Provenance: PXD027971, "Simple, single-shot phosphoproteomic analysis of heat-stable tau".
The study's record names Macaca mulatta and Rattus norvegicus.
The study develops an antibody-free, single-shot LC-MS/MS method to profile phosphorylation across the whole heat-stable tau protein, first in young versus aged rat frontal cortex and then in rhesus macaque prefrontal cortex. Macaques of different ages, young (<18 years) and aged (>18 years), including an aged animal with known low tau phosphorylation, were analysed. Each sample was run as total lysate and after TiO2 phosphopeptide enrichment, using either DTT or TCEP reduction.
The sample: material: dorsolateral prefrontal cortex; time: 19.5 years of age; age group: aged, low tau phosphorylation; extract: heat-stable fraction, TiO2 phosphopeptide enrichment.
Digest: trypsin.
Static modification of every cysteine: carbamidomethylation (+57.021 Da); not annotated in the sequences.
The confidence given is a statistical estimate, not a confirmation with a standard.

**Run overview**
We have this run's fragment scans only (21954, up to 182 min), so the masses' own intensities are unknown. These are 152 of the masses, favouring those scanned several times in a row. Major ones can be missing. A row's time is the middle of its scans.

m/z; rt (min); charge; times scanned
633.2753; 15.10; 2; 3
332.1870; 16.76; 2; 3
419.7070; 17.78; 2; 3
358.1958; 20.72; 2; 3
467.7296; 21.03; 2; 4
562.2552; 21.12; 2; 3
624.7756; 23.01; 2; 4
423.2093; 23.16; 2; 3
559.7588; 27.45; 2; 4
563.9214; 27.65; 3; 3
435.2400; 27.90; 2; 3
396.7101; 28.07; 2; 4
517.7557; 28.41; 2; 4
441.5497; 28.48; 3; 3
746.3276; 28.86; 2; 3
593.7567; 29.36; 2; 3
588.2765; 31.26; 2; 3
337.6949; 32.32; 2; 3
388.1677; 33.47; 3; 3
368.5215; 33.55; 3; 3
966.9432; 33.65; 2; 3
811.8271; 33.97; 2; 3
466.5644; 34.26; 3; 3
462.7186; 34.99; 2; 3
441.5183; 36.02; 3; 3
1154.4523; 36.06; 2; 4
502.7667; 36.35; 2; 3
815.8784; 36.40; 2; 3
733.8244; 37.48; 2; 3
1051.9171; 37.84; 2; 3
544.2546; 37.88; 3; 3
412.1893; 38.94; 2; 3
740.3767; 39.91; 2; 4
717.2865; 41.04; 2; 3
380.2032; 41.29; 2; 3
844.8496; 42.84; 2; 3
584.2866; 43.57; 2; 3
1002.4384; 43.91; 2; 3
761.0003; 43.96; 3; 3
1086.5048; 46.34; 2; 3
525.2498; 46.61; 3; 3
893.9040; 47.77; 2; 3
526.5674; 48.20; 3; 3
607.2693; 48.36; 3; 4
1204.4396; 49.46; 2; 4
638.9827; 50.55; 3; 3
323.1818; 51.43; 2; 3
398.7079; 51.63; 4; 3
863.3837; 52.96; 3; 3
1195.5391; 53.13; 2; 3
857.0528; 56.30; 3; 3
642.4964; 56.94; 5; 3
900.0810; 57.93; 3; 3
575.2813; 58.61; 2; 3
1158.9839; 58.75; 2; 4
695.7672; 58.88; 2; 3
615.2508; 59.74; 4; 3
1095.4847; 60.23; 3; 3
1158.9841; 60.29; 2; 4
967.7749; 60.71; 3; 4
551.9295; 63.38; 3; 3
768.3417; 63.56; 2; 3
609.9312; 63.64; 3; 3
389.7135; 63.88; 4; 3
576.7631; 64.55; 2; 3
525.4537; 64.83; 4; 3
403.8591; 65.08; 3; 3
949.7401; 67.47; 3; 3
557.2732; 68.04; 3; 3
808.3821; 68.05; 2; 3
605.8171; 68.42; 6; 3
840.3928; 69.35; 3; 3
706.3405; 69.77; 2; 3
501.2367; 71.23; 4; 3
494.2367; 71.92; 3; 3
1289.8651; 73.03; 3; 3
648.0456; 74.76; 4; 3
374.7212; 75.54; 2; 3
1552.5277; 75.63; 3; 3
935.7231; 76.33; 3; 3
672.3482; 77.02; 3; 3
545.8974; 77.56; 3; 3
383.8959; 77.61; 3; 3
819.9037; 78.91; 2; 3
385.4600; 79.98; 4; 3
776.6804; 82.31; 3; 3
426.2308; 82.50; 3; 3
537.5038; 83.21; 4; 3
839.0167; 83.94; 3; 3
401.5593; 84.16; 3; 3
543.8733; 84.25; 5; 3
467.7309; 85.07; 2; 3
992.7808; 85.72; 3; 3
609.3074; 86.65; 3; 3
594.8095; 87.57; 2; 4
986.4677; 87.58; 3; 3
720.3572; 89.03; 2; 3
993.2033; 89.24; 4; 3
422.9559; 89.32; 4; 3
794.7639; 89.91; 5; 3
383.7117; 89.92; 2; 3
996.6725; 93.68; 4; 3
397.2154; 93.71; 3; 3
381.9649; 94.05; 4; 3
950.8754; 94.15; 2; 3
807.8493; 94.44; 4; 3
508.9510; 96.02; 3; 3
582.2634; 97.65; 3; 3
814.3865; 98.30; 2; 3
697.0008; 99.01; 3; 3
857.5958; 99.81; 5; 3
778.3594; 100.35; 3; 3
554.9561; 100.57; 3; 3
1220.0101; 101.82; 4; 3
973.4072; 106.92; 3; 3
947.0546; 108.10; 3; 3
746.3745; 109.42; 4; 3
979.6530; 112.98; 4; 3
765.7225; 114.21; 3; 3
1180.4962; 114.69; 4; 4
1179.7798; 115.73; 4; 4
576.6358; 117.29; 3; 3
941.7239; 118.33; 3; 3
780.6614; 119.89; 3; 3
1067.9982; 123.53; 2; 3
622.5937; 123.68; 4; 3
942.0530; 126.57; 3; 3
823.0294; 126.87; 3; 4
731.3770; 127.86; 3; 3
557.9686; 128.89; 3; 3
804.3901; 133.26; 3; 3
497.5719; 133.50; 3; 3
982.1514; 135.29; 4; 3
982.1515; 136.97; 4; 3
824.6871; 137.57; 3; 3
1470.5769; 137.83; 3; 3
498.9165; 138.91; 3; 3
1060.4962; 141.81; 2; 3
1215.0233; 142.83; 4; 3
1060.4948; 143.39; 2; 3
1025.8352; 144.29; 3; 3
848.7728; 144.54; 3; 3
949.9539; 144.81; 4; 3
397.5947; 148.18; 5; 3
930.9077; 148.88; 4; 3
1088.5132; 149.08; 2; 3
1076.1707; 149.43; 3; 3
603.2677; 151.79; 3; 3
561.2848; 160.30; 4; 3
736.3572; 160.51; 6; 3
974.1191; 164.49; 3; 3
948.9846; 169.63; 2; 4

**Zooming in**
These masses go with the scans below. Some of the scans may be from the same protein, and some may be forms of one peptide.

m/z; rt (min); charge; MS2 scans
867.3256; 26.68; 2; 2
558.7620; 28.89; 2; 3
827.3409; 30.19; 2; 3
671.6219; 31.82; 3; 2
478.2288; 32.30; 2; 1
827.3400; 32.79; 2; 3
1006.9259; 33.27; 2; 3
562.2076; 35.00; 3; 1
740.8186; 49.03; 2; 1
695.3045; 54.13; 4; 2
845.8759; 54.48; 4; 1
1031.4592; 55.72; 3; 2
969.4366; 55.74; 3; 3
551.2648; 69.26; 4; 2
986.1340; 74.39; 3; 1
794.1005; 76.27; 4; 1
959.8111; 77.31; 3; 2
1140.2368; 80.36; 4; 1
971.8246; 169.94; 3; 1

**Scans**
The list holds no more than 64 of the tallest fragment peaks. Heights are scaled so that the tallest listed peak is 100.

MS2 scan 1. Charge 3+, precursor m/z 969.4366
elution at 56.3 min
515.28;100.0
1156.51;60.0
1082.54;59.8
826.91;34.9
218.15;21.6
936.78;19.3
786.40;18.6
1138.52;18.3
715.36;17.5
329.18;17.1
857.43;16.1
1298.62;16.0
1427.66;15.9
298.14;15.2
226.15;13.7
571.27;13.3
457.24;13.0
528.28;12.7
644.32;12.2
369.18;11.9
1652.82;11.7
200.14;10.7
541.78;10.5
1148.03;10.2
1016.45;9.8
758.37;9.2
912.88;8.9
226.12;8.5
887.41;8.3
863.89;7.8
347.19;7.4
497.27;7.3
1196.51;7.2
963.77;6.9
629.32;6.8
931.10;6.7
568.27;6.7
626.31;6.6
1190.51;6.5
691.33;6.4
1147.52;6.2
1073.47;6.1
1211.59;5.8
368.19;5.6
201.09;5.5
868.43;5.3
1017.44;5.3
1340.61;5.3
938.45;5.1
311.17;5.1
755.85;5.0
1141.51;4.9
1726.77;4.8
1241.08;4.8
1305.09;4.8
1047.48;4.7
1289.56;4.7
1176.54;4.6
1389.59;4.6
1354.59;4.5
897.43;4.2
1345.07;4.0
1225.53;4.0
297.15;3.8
Leading candidate: KAEGAATEEEGT(ph)PKESEPQAAAEPAEAK
Conf.: 99%
Labelled peaks: 218.15 -> y2, 347.19 -> y3, 515.28 -> y5, 644.32 -> y6, 715.36 -> y7, 786.40 -> y8, 857.43 -> y9, 1082.54 -> y11, 541.78 -> y11²⁺, 1211.59 -> y12, 1298.62 -> y13, 1427.66 -> y14, 1652.82 -> y16, 826.91 -> y16²⁺, 1225.53 -> y23²⁺, 1289.56 -> y25²⁺, 1389.59 -> y27²⁺, 200.14 -> b2, 329.18 -> b3, 457.24 -> b5, 528.28 -> b6, 629.32 -> b7, 758.37 -> b8, 887.41 -> b9, 1016.45 -> b10, 1073.47 -> b11, 912.88 -> b17²⁺, 1196.51 -> b23²⁺, 1345.07 -> b26²⁺, 497.27 -> y5-H2O, 626.31 -> y6-H2O, 868.43 -> y17-H3PO4²⁺, 1176.54 -> y23-H3PO4²⁺, 1305.09 -> y26-H3PO4²⁺, 1340.61 -> y27-H3PO4²⁺, 311.17 -> b3-H2O, 368.19 -> b4-H2O, 369.18 -> b4-NH3, 1156.51 -> b12-H3PO4, 691.33 -> b14-H3PO4²⁺, 755.85 -> b15-H3PO4²⁺, 1726.77 -> b17-H3PO4, 863.89 -> b17-H3PO4²⁺, 1047.48 -> b21-H3PO4²⁺, 1147.52 -> b23-H3PO4²⁺, 936.78 -> p-H3PO4³⁺, 201.09 -> int AE, 226.12 -> int PQ, 226.15 -> int PK, 297.15 -> int PQA, 298.14 -> int AEP, 568.27 -> int PQAAAE, 571.27 -> int PKESE, 1148.03 -> b23-H3PO4²⁺+i

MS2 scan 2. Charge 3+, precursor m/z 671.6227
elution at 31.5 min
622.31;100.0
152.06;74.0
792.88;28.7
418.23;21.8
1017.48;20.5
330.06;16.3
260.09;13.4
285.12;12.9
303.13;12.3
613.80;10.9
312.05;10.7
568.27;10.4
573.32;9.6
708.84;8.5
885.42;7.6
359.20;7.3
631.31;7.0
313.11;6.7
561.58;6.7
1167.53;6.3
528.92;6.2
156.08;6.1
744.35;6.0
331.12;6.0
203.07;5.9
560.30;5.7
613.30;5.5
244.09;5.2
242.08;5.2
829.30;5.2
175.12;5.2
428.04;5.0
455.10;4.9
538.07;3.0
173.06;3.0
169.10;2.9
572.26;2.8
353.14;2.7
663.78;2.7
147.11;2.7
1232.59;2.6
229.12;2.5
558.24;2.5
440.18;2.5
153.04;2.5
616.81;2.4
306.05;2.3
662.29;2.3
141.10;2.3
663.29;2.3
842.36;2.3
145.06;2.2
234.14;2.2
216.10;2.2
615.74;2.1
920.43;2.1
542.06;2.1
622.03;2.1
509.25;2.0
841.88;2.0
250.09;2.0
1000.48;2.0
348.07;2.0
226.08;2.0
Leading candidate: SDGAPAS(ph)DSKPGSSEAAPSSK
Conf.: 95%
Labelled peaks: 147.11 -> y1, 234.14 -> y2, 418.23 -> y4, 560.30 -> y6, 920.43 -> y10, 1017.48 -> y11, 509.25 -> y11²⁺, 616.81 -> y13²⁺, 203.07 -> b2, 260.09 -> b3, 331.12 -> b4, 708.84 -> y15-H3PO4²⁺, 744.35 -> y16-H3PO4²⁺, 792.88 -> y17-H3PO4²⁺, 242.08 -> b3-H2O, 313.11 -> b4-H2O, 303.13 -> a4, 244.09 -> int DGA

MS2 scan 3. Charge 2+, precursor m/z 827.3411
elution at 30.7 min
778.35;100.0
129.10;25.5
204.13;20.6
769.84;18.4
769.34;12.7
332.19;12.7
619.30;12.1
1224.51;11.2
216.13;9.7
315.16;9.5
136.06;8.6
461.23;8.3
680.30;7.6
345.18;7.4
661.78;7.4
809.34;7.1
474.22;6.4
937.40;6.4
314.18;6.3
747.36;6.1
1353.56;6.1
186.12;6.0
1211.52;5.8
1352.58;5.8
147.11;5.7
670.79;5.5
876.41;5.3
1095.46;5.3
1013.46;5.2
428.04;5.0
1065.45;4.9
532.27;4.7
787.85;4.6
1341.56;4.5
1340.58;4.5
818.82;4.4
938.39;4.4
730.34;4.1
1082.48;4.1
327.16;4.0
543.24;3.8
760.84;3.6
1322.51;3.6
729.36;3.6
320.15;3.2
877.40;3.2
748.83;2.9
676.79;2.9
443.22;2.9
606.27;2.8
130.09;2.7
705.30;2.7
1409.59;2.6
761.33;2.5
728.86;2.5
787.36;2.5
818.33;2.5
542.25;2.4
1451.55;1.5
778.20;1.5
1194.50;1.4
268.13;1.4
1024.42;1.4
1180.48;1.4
Leading candidate: SKEES(ph)HEQSAEQGK
Conf.: 99%
Labelled peaks: 147.11 -> y1, 204.13 -> y2, 332.19 -> y3, 461.23 -> y4, 532.27 -> y5, 619.30 -> y6, 747.36 -> y7, 876.41 -> y8, 1013.46 -> y9, 216.13 -> b2, 345.18 -> b3, 474.22 -> b4, 129.10 -> y1-H2O, 130.09 -> y1-NH3, 186.12 -> y2-H2O, 314.18 -> y3-H2O, 315.16 -> y3-NH3, 443.22 -> y4-H2O, 730.34 -> y7-NH3, 1082.48 -> y10-H3PO4, 1211.52 -> y11-H3PO4, 606.27 -> y11-H3PO4²⁺, 1340.58 -> y12-H3PO4, 670.79 -> y12-H3PO4²⁺, 327.16 -> b3-H2O, 543.24 -> b5-H3PO4, 680.30 -> b6-H3PO4, 809.34 -> b7-H3PO4, 937.40 -> b8-H3PO4, 1024.42 -> b9-H3PO4, 1095.46 -> b10-H3PO4, 1224.51 -> b11-H3PO4, 1352.58 -> b12-H3PO4, 676.79 -> b12-H3PO4²⁺, 1409.59 -> b13-H3PO4, 705.30 -> b13-H3PO4²⁺, 778.35 -> p-H3PO4²⁺, 818.33 -> p-H2O²⁺, 818.82 -> p-NH3²⁺

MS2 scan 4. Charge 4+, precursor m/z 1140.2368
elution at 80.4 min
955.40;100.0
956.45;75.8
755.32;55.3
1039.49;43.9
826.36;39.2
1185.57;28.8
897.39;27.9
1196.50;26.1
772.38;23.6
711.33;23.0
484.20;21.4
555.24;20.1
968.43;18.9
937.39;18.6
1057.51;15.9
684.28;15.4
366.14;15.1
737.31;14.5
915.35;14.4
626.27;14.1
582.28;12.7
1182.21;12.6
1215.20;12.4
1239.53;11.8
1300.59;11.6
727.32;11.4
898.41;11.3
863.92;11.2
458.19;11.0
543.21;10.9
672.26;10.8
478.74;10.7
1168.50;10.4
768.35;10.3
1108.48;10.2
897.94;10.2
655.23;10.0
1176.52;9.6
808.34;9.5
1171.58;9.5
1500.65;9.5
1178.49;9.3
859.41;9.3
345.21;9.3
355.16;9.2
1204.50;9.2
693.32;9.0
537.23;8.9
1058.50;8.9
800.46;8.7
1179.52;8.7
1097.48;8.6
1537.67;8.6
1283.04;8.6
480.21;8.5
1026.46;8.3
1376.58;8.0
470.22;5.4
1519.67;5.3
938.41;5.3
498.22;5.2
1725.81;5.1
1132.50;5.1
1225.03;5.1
Leading candidate: DQGNQEQDPNIS(ph)NGEEEEEKEPGEVGTHNDNQEGKTELPR selected as M+1
Conf.: 35%
Close rivals: DQGNQEQDPNIS(ph)N(deam)GEEEEEKEPGEVGTHNDNQEGKTELPR 20%
A deamidated peptide is hard to tell from a heavier isotope of the unmodified one.
Labelled peaks under the best match: 800.46 -> y7, 1171.58 -> y10, 897.94 -> y16²⁺, 1039.49 -> y19²⁺, 693.32 -> y19³⁺, 543.21 -> b5, 672.26 -> b6, 915.35 -> b8, 1239.53 -> b11, 655.23 -> b6-NH3

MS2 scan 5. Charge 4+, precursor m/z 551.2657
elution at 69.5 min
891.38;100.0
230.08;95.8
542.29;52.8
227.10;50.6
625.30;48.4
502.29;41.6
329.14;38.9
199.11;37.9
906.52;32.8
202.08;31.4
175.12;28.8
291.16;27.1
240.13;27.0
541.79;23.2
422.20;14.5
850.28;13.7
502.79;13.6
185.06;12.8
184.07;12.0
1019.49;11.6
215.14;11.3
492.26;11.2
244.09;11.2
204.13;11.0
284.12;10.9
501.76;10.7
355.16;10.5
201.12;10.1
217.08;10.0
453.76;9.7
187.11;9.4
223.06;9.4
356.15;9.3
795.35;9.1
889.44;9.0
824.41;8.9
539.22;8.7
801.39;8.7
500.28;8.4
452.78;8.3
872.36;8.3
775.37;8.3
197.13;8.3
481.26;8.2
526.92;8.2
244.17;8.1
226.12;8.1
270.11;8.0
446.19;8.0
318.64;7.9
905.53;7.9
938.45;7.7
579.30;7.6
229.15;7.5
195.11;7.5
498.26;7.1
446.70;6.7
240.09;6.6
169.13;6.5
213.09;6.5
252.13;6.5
Leading candidate: NDVPEEKDQKKPENEMSGK
Conf.: 90%
Labelled peaks: 204.13 -> y2, 291.16 -> y3, 422.20 -> y4, 891.38 -> y8, 446.19 -> y8²⁺, 1019.49 -> y9, 824.41 -> y14²⁺, 625.30 -> y16³⁺, 230.08 -> b2, 329.14 -> b3, 187.11 -> y2-NH3, 795.35 -> b7-NH3, 202.08 -> a2, 356.15 -> int PEE, 500.28 -> int KDQK

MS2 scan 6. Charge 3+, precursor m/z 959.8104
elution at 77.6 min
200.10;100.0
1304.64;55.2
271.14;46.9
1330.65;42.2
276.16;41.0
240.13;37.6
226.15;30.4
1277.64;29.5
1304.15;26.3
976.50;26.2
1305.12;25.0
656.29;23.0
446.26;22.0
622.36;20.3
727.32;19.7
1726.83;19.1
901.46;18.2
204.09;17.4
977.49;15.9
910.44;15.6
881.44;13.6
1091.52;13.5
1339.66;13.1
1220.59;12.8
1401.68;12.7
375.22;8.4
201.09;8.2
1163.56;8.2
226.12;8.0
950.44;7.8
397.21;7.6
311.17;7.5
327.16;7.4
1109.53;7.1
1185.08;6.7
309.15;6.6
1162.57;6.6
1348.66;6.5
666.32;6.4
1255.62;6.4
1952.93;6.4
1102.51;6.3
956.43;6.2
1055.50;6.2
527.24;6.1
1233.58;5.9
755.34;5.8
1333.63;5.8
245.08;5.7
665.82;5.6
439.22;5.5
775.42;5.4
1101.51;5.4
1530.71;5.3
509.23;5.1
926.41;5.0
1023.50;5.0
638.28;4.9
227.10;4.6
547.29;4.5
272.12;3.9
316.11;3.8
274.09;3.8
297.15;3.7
Leading candidate: AQAPAASAEEPKPVEAPAANSDQ(deam)TVAVKE
Conf.: 95%
Labelled peaks: 276.16 -> y2, 375.22 -> y3, 446.26 -> y4, 775.42 -> y7, 977.49 -> y9, 1091.52 -> y10, 1162.57 -> y11, 1233.58 -> y12, 1330.65 -> y13, 665.82 -> y13²⁺, 1401.68 -> y14, 1530.71 -> y15, 1726.83 -> y17, 976.50 -> y19²⁺, 1255.62 -> y25²⁺, 1304.15 -> y26²⁺, 1339.66 -> y27²⁺, 200.10 -> b2, 271.14 -> b3, 439.22 -> b5, 926.41 -> b10, 201.09 -> int AE, 226.15 -> int PK, 227.10 -> int EP, 240.13 -> int APA, 245.08 -> int DQ(deam), 297.15 -> int QAP, 311.17 -> int APAA, 327.16 -> int PAAS, 397.21 -> int PVEA, 527.24 -> int PAASAE, 622.36 -> int PKPVEA

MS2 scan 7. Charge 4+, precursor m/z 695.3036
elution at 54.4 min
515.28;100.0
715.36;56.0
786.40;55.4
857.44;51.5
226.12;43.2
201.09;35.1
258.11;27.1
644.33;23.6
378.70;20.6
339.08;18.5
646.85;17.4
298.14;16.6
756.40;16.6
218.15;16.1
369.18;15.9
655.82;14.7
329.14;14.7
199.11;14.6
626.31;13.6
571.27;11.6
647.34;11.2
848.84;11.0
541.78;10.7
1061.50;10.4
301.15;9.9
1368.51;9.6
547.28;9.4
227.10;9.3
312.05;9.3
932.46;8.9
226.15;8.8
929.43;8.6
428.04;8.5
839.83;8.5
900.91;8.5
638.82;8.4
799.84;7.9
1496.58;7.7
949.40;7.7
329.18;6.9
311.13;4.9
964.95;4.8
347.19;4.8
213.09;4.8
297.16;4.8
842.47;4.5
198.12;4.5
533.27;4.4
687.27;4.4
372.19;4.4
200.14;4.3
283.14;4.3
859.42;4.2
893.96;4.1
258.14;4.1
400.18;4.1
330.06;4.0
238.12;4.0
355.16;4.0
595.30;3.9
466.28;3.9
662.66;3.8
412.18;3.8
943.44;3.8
Against scan 1, the neutral mass is about 128.10 Da lighter. The peaks in common include that scan's y2, y3, y5, y6, y7, y8, y9 and y11²⁺. Moved by the same mass, divided by the ion's charge: scan 1's b5 to 329.14 (b4 here), b6 to 400.18 (b5 here), b17²⁺ to 848.84 (b16²⁺ here).
Leading candidate: AEGAATEEEGT(ph)PKESEPQAAAEPAEAK
Conf.: 55%
Close rivals: AEGAATEEEGTPKES(ph)EPQAAAEPAEAK 25%; AEGAAT(ph)EEEGTPKESEPQAAAEPAEAK 10%
These differ only in where the modification sits.
Labelled peaks under the best match: 218.15 -> y2, 347.19 -> y3, 515.28 -> y5, 258.14 -> y5²⁺, 644.33 -> y6, 715.36 -> y7, 786.40 -> y8, 857.44 -> y9, 541.78 -> y11²⁺, 201.09 -> b2, 258.11 -> b3, 329.14 -> b4, 400.18 -> b5, 848.84 -> b16²⁺, 200.14 -> y2-H2O, 329.18 -> y3-H2O, 626.31 -> y6-H2O, 533.27 -> y11-NH3²⁺, 311.13 -> b4-H2O, 799.84 -> b16-H3PO4²⁺, 839.83 -> b16-H2O²⁺, 301.15 -> a4, 372.19 -> a5, 198.12 -> int PQ-CO, 199.11 -> int EP-CO, 226.12 -> int PQ, 226.15 -> int PK, 227.10 -> int EP, 297.16 -> int PQA, 298.14 -> int AEP, 355.16 -> int EPQ, 369.18 -> int AAEP, 571.27 -> int PKESE

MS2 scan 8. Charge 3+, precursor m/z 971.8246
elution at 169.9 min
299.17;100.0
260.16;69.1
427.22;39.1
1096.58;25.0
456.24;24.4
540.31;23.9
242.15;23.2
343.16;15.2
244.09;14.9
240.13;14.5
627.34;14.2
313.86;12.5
Leading candidate: NAIQLSVEQLVNEMASDDNKINNLLQ
Conf.: 60%
Labelled peaks: 260.16 -> y2, 299.17 -> b3, 427.22 -> b4, 540.31 -> b5, 627.34 -> b6, 1096.58 -> b10, 242.15 -> y2-H2O, 244.09 -> int NE, 343.16 -> int VNE, 456.24 -> int LVNE

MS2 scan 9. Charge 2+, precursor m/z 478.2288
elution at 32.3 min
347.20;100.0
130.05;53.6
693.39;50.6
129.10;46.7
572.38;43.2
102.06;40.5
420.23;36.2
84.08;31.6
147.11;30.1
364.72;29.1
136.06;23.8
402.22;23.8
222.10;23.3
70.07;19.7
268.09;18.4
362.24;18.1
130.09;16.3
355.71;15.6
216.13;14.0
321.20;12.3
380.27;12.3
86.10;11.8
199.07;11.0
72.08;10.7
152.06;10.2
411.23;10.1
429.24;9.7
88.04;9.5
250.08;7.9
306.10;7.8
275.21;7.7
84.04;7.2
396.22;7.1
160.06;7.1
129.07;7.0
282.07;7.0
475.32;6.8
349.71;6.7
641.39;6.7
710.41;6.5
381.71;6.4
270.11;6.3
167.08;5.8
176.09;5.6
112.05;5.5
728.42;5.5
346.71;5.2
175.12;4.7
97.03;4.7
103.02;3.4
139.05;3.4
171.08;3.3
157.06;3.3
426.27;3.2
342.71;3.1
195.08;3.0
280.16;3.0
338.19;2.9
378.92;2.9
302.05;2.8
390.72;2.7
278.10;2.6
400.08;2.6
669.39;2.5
Leading candidate: (ac)-SSS(ph)PLSKK
Conf.: 98%
Labelled peaks: 147.11 -> y1, 275.21 -> y2, 362.24 -> y3, 475.32 -> y4, 572.38 -> y5, 130.05 -> b1, 129.10 -> y1-H2O, 130.09 -> y1-NH3, 641.39 -> y6-H3PO4, 321.20 -> y6-H3PO4²⁺, 728.42 -> y7-H3PO4, 364.72 -> y7-H3PO4²⁺, 199.07 -> b2-H2O, 102.06 -> a1, 429.24 -> p-H3PO4²⁺, 426.27 -> int PLSK, 70.07 -> immonium P, 84.08 -> immonium K-NH3, 86.10 -> immonium L/I

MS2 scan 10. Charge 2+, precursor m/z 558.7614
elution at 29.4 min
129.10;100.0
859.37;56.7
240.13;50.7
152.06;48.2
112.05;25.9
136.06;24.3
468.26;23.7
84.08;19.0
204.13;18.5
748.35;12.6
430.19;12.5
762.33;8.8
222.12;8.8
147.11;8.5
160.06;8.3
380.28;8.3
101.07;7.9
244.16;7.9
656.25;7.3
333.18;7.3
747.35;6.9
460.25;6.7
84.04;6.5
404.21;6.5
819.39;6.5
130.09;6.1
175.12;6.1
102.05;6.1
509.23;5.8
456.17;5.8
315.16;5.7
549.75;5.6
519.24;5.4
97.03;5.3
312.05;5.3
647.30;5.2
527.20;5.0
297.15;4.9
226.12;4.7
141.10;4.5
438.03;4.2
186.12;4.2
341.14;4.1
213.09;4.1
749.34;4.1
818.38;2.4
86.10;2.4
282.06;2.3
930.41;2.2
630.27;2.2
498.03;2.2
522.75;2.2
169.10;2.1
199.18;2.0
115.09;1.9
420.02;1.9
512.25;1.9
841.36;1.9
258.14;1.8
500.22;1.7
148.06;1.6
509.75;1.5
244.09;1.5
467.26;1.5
Leading candidate: EKPDQDAEGK
Conf.: 99%
Labelled peaks: 147.11 -> y1, 204.13 -> y2, 333.18 -> y3, 404.21 -> y4, 519.24 -> y5, 647.30 -> y6, 762.33 -> y7, 859.37 -> y8, 430.19 -> y8²⁺, 258.14 -> b2, 129.10 -> y1-H2O, 130.09 -> y1-NH3, 186.12 -> y2-H2O, 315.16 -> y3-H2O, 630.27 -> y6-NH3, 841.36 -> y8-H2O, 240.13 -> b2-H2O, 102.05 -> a1, 549.75 -> p-H2O²⁺, 341.14 -> int PDQ, 456.17 -> int PDQD, 527.20 -> int PDQDA, 656.25 -> int PDQDAE, 84.04 -> immonium E-H2O, 84.08 -> immonium K-NH3, 101.07 -> immonium Q

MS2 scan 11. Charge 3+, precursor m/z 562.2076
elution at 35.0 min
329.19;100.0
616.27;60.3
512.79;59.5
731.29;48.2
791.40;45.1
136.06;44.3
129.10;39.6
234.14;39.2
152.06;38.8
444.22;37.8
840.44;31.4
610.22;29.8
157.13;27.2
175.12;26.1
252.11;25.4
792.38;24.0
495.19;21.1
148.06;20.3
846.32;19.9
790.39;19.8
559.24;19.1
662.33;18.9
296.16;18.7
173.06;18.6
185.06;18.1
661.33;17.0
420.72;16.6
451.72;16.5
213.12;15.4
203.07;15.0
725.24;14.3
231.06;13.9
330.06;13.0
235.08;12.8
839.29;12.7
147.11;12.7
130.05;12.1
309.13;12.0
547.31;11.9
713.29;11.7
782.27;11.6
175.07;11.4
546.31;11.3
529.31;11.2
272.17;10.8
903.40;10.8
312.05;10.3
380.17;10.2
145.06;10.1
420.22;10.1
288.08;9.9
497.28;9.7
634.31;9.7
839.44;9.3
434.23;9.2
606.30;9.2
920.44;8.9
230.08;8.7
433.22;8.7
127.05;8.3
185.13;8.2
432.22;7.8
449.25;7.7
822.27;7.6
Leading candidate: NHGADDDGGDDGDDGPR
Conf.: 99%
Labelled peaks: 175.12 -> y1, 272.17 -> y2, 329.19 -> y3, 444.22 -> y4, 559.24 -> y5, 616.27 -> y6, 731.29 -> y7, 846.32 -> y8, 252.11 -> b2, 309.13 -> b3, 380.17 -> b4, 495.19 -> b5, 610.22 -> b6, 725.24 -> b7, 782.27 -> b8, 839.29 -> b9, 713.29 -> y7-H2O, 235.08 -> b2-NH3, 822.27 -> b9-NH3, 230.08 -> int DGG, 288.08 -> int DDG

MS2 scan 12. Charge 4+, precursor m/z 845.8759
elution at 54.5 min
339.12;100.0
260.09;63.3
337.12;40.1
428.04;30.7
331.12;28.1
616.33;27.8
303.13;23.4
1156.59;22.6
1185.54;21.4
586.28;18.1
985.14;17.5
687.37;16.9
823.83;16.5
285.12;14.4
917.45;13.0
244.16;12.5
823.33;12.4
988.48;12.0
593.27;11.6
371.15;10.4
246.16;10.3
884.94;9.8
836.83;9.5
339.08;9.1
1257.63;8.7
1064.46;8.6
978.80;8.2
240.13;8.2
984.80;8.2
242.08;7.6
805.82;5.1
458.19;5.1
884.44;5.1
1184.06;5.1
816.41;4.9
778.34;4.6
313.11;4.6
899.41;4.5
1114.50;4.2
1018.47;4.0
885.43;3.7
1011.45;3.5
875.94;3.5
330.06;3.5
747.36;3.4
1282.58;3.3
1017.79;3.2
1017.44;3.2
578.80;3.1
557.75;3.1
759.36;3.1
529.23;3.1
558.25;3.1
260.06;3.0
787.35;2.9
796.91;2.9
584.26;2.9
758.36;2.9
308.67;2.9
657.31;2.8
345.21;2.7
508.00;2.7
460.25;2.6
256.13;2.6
Leading candidate: SDGAPASDSKPGSSEAAPS(ph)SKETPAATEAPSSTPK
Conf.: 40%
Close rivals: SDGAPASDSKPGSSEAAPSS(ph)KETPAATEAPSSTPK 35%; SDGAPASDSKPGSSEAAPSSKET(ph)PAATEAPSSTPK 10%
These differ only in where the modification sits.
Labelled peaks under the best match: 244.16 -> y2, 345.21 -> y3, 616.33 -> y6, 308.67 -> y6²⁺, 687.37 -> y7, 816.41 -> y8, 917.45 -> y9, 988.48 -> y10, 1156.59 -> y12, 578.80 -> y12²⁺, 1257.63 -> y13, 260.09 -> b3, 331.12 -> b4, 884.44 -> y18-H3PO4²⁺, 1184.06 -> y25-H3PO4²⁺, 242.08 -> b3-H2O, 313.11 -> b4-H2O, 303.13 -> a4, 240.13 -> int APA, 256.13 -> int PAS, 371.15 -> int PASD, 458.19 -> int PASDS, 586.28 -> int PASDSK, 884.94 -> y18-H3PO4²⁺+i

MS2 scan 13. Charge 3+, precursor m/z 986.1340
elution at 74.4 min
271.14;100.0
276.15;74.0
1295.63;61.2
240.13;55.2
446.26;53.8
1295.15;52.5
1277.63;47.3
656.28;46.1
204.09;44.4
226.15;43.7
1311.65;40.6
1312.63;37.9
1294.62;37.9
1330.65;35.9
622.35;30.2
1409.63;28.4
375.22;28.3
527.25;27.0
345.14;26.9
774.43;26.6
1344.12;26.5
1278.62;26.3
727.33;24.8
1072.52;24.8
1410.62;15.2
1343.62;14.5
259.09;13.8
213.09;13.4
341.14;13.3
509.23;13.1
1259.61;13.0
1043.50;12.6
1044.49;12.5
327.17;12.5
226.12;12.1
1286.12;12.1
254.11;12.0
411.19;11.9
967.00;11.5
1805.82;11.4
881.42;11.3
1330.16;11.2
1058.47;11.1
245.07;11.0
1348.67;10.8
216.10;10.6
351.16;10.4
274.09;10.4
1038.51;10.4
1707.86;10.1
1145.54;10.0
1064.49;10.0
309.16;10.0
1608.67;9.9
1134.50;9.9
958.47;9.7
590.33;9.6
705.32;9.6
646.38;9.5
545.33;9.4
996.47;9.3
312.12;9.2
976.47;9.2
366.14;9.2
Against scan 6, this peptide measures about 78.97 Da heavier. The peaks in common include scan 6's b3, y2, y3 and y4. Shifted by that mass, divided by the ion's charge: that scan's y13 to 1409.63, y13²⁺ to 705.32, y17 to 1805.82, y26²⁺ to 1343.62.
Leading candidate: AQAPAASAEEPKPVEAPAANS(ph)DQTVAVKE
Conf.: 98%
Labelled peaks: 276.15 -> y2, 375.22 -> y3, 446.26 -> y4, 545.33 -> y5, 646.38 -> y6, 774.43 -> y7, 1409.63 -> y13, 705.32 -> y13²⁺, 1805.82 -> y17, 1259.61 -> y24²⁺, 1343.62 -> y26²⁺, 271.14 -> b3, 958.47 -> y9-H3PO4, 1072.52 -> y10-H3PO4, 1311.65 -> y13-H3PO4, 1707.86 -> y17-H3PO4, 967.00 -> y19-H3PO4²⁺, 1286.12 -> y25-H2O²⁺, 1294.62 -> y26-H3PO4²⁺, 1330.16 -> y27-H3PO4²⁺, 254.11 -> b3-NH3, 351.16 -> b4-NH3, 1330.65 -> b14-NH3, 226.15 -> int PK, 240.13 -> int APA, 259.09 -> int EE, 327.17 -> int PAAS, 345.14 -> int DQT, 527.25 -> int PAASAE, 622.35 -> int PKPVEA, 1344.12 -> y26²⁺+i

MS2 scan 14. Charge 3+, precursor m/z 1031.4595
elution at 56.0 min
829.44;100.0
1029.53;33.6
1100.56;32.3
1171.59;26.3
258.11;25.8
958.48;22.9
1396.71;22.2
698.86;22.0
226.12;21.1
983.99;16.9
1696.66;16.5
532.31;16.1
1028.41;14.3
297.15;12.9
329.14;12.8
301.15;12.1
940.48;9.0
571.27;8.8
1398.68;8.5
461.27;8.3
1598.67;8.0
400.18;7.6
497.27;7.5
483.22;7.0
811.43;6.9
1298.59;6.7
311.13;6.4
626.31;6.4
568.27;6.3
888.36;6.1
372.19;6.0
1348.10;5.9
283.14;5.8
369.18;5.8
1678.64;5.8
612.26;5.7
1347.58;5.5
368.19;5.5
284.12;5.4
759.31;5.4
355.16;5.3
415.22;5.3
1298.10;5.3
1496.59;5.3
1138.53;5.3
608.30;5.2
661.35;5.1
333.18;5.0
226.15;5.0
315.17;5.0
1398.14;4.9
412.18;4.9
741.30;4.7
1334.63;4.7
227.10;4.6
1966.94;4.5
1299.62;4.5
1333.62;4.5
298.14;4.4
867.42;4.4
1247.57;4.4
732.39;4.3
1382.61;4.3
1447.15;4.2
Leading candidate: AEGAATEEEGT(ph)PKESEPQAAAEPAEAKEGK
Conf.: 98%
Labelled peaks: 333.18 -> y3, 461.27 -> y4, 532.31 -> y5, 661.35 -> y6, 732.39 -> y7, 829.44 -> y8, 415.22 -> y8²⁺, 958.48 -> y9, 1029.53 -> y10, 1100.56 -> y11, 1171.59 -> y12, 1396.71 -> y14, 698.86 -> y14²⁺, 983.99 -> y19²⁺, 1382.61 -> y26²⁺, 258.11 -> b3, 329.14 -> b4, 400.18 -> b5, 759.31 -> b8, 888.36 -> b9, 1696.66 -> b16, 315.17 -> y3-H2O, 811.43 -> y8-H2O, 940.48 -> y9-H2O, 1247.57 -> y24-H3PO4²⁺, 1298.10 -> y25-H3PO4²⁺, 1333.62 -> y26-H3PO4²⁺, 311.13 -> b4-H2O, 483.22 -> b6-H2O, 612.26 -> b7-H2O, 741.30 -> b8-H2O, 1028.41 -> b11-H3PO4, 1598.67 -> b16-H3PO4, 1678.64 -> b16-H2O, 301.15 -> a4, 372.19 -> a5, 226.12 -> int PQ, 226.15 -> int PK, 227.10 -> int EP, 297.15 -> int PQA, 298.14 -> int AEP, 355.16 -> int EPQ, 368.19 -> int PQAA, 369.18 -> int AAEP, 568.27 -> int PQAAAE, 571.27 -> int PKESE, 626.31 -> int PAEAKE

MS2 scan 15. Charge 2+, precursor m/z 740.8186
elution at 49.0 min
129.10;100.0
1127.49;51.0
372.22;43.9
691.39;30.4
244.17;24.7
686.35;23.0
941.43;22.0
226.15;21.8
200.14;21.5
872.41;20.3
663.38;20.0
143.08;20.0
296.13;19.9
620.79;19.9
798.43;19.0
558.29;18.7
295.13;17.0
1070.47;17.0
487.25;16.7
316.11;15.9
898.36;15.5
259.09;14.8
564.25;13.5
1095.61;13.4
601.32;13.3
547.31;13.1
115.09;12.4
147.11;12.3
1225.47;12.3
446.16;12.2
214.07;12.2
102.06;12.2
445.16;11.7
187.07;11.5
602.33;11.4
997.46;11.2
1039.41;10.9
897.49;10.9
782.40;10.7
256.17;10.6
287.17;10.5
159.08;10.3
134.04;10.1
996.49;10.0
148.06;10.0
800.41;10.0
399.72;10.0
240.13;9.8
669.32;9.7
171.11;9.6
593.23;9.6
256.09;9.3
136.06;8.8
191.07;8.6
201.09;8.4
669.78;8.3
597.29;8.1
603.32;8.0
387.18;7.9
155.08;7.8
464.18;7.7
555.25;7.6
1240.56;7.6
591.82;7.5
Leading candidate: AALGES(ph)GEQADGPKA
Conf.: 99%
Labelled peaks: 372.22 -> y4, 487.25 -> y5, 558.29 -> y6, 686.35 -> y7, 872.41 -> y9, 1039.41 -> y10, 1225.47 -> y12, 669.78 -> y13²⁺, 143.08 -> b2, 256.17 -> b3, 200.14 -> y2-H2O, 669.32 -> y7-NH3, 941.43 -> y10-H3PO4, 1070.47 -> y11-H3PO4, 1127.49 -> y12-H3PO4, 564.25 -> y12-H3PO4²⁺, 620.79 -> y13-H3PO4²⁺, 115.09 -> a2, 102.06 -> immonium E

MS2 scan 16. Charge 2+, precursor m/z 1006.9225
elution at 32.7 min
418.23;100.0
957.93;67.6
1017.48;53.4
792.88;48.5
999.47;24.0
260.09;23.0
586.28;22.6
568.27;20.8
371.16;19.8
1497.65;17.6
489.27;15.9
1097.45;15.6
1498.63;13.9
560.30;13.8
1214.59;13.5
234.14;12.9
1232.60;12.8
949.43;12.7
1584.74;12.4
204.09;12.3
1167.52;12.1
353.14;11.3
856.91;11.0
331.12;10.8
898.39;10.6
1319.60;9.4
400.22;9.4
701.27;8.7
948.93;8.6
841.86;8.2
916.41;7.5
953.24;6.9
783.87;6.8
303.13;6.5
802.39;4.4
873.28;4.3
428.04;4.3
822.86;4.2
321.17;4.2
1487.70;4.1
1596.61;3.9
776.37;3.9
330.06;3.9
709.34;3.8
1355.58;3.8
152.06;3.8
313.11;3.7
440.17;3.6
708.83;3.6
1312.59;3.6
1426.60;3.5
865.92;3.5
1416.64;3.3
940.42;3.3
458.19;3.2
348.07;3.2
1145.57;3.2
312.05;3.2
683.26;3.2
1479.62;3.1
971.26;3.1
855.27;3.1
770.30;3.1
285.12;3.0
Same neutral mass as scan 2, in a different charge state. A modification may sit on another residue here, which would move the fragments between the two sites. Shared peaks include that scan's b3, b4, y2, y4, y6 and y11.
Leading candidate: SDGAPASDS(ph)KPGSSEAAPSSK
Conf.: 55%
Close rivals: SDGAPASDSKPGS(ph)SEAAPSSK 30%; SDGAPAS(ph)DSKPGSSEAAPSSK 5%; SDGAPASDSKPGSS(ph)EAAPSSK 5%
These differ only in where the modification sits.
Labelled peaks under the best match: 234.14 -> y2, 321.17 -> y3, 418.23 -> y4, 489.27 -> y5, 560.30 -> y6, 1017.48 -> y11, 1145.57 -> y12, 1312.59 -> y13, 841.86 -> y17²⁺, 260.09 -> b3, 331.12 -> b4, 701.27 -> b8, 400.22 -> y4-H2O, 999.47 -> y11-H2O, 1214.59 -> y13-H3PO4, 1416.64 -> y15-H3PO4, 708.83 -> y15-H3PO4²⁺, 1487.70 -> y16-H3PO4, 1584.74 -> y17-H3PO4, 792.88 -> y17-H3PO4²⁺, 856.91 -> y19-H3PO4²⁺, 313.11 -> b4-H2O, 683.26 -> b8-H2O, 770.30 -> b9-H3PO4, 898.39 -> b10-H3PO4, 1355.58 -> b15-H3PO4, 1426.60 -> b16-H3PO4, 1497.65 -> b17-H3PO4, 303.13 -> a4, 957.93 -> p-H3PO4²⁺, 371.16 -> int PASD, 458.19 -> int PGSSE, 709.34 -> y15-H3PO4²⁺+i

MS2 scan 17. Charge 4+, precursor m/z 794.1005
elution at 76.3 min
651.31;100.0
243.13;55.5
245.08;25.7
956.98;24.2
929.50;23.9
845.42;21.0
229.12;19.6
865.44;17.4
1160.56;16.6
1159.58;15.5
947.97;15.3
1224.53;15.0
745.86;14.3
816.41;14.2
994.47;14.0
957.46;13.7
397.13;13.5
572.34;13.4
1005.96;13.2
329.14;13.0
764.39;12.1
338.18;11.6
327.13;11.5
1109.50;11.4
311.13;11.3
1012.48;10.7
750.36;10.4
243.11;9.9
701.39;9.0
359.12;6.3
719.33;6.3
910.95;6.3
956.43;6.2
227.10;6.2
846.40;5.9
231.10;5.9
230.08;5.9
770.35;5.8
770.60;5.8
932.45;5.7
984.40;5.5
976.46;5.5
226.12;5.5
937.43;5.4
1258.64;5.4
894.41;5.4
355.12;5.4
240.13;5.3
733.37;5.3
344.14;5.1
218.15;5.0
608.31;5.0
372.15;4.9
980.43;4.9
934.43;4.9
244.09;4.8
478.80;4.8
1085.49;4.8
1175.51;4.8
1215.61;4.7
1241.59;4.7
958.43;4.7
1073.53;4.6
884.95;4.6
Leading candidate: no confident match

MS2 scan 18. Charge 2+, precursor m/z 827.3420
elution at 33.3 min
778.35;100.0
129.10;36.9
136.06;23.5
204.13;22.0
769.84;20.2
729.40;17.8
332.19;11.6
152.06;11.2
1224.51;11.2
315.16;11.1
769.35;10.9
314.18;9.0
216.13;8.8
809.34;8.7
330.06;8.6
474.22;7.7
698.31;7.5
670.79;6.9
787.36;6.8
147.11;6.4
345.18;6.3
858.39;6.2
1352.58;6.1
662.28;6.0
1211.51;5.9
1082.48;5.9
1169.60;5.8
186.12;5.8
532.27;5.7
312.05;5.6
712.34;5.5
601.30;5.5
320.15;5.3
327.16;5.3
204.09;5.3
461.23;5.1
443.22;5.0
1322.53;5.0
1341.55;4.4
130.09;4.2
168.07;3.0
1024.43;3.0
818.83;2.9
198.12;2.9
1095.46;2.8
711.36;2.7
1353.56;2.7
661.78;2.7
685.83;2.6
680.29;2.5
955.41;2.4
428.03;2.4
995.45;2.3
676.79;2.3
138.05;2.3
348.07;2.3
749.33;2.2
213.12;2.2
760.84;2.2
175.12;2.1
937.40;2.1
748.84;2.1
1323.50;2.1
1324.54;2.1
Same precursor as scan 3, but 3 min later. A modification may sit on another residue here, which would move the fragments between the two sites. Shared peaks include scan 3's b2, b3, b4, y1, y2, y3, y4 and y5.
Leading candidate: SKEESHEQS(ph)AEQGK
Conf.: 99%
Labelled peaks: 147.11 -> y1, 204.13 -> y2, 332.19 -> y3, 461.23 -> y4, 532.27 -> y5, 216.13 -> b2, 345.18 -> b3, 474.22 -> b4, 698.31 -> b6, 955.41 -> b8, 129.10 -> y1-H2O, 130.09 -> y1-NH3, 186.12 -> y2-H2O, 314.18 -> y3-H2O, 315.16 -> y3-NH3, 443.22 -> y4-H2O, 858.39 -> y8-H3PO4, 995.45 -> y9-H3PO4, 1082.48 -> y10-H3PO4, 1211.51 -> y11-H3PO4, 670.79 -> y12-H3PO4²⁺, 198.12 -> b2-H2O, 327.16 -> b3-H2O, 680.29 -> b6-H2O, 809.34 -> b7-H2O, 937.40 -> b8-H2O, 1024.43 -> b9-H3PO4, 1095.46 -> b10-H3PO4, 1224.51 -> b11-H3PO4, 1352.58 -> b12-H3PO4, 676.79 -> b12-H3PO4²⁺, 778.35 -> p-H3PO4²⁺, 818.83 -> p-NH3²⁺

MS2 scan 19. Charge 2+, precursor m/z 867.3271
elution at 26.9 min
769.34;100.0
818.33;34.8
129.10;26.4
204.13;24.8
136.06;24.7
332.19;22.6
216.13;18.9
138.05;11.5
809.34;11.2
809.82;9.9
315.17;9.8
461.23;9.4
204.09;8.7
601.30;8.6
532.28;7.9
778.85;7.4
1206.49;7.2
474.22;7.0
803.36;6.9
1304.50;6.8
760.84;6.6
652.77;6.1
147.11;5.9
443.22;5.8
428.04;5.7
Against scan 18, the neutral mass is about 79.97 Da heavier. Shared peaks include scan 18's b2, b4, y1, y2, y3, y4 and y5.
Leading candidate: SKEES(ph)HEQS(ph)AEQGK
Conf.: 98%
Labelled peaks: 147.11 -> y1, 204.13 -> y2, 332.19 -> y3, 461.23 -> y4, 532.28 -> y5, 216.13 -> b2, 474.22 -> b4, 129.10 -> y1-H2O, 315.17 -> y3-NH3, 443.22 -> y4-H2O, 601.30 -> y6-H3PO4, 809.34 -> b7-H3PO4, 818.33 -> p-H3PO4²⁺

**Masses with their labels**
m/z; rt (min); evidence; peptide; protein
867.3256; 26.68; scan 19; SKEES(ph)HEQS(ph)AEQGK; SPARCL1
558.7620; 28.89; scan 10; EKPDQDAEGK; BASP1
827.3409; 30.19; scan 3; SKEES(ph)HEQSAEQGK; SPARCL1
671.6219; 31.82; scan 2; SDGAPAS(ph)DSKPGSSEAAPSSK; BASP1
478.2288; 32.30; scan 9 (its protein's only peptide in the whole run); (ac)-SSS(ph)PLSKK; Uba1 (rests on one peptide)
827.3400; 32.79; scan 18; SKEESHEQS(ph)AEQGK; SPARCL1
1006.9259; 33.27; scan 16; SDGAPASDS(ph)KPGSSEAAPSSK (site uncertain); BASP1
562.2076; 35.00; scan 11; NHGADDDGGDDGDDGPR; SPARCL1
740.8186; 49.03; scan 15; AALGES(ph)GEQADGPKA; PTPRN2
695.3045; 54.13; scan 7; AEGAATEEEGT(ph)PKESEPQAAAEPAEAK (site uncertain); BASP1
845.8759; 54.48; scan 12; SDGAPASDSKPGSSEAAPS(ph)SKETPAATEAPSSTPK (site uncertain); BASP1
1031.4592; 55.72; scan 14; AEGAATEEEGT(ph)PKESEPQAAAEPAEAKEGK; BASP1
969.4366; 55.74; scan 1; KAEGAATEEEGT(ph)PKESEPQAAAEPAEAK; BASP1
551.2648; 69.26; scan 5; NDVPEEKDQKKPENEMSGK; LIMCH1
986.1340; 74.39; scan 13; AQAPAASAEEPKPVEAPAANS(ph)DQTVAVKE; BASP1
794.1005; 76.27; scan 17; unknown; -
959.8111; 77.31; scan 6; AQAPAASAEEPKPVEAPAANSDQ(deam)TVAVKE; BASP1
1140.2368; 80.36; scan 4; DQGNQEQDPNIS(ph)NGEEEEEKEPGEVGTHNDNQEGKTELPR selected as M+1 (only a guess); SPARCL1, if the peptide is right
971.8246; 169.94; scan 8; NAIQLSVEQLVNEMASDDNKINNLLQ (uncertain); AKAP5, if the peptide is right

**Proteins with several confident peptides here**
- Scans 1, 2, 6, 7, 10, 12, 13, 14 and 16: 7 peptides of Brain abundant membrane attached signal protein 1 (BASP1, H9ERL9). These scans cover residues 25-65 and 164-227 of its 227 residues.
- Scans 3, 11, 18 and 19: 2 peptides of SPARC-like protein 1 (SPARCL1, F6R2E7). These scans cover residues 76-89 and 335-351 of its 673 residues. Scan 4 may belong here too.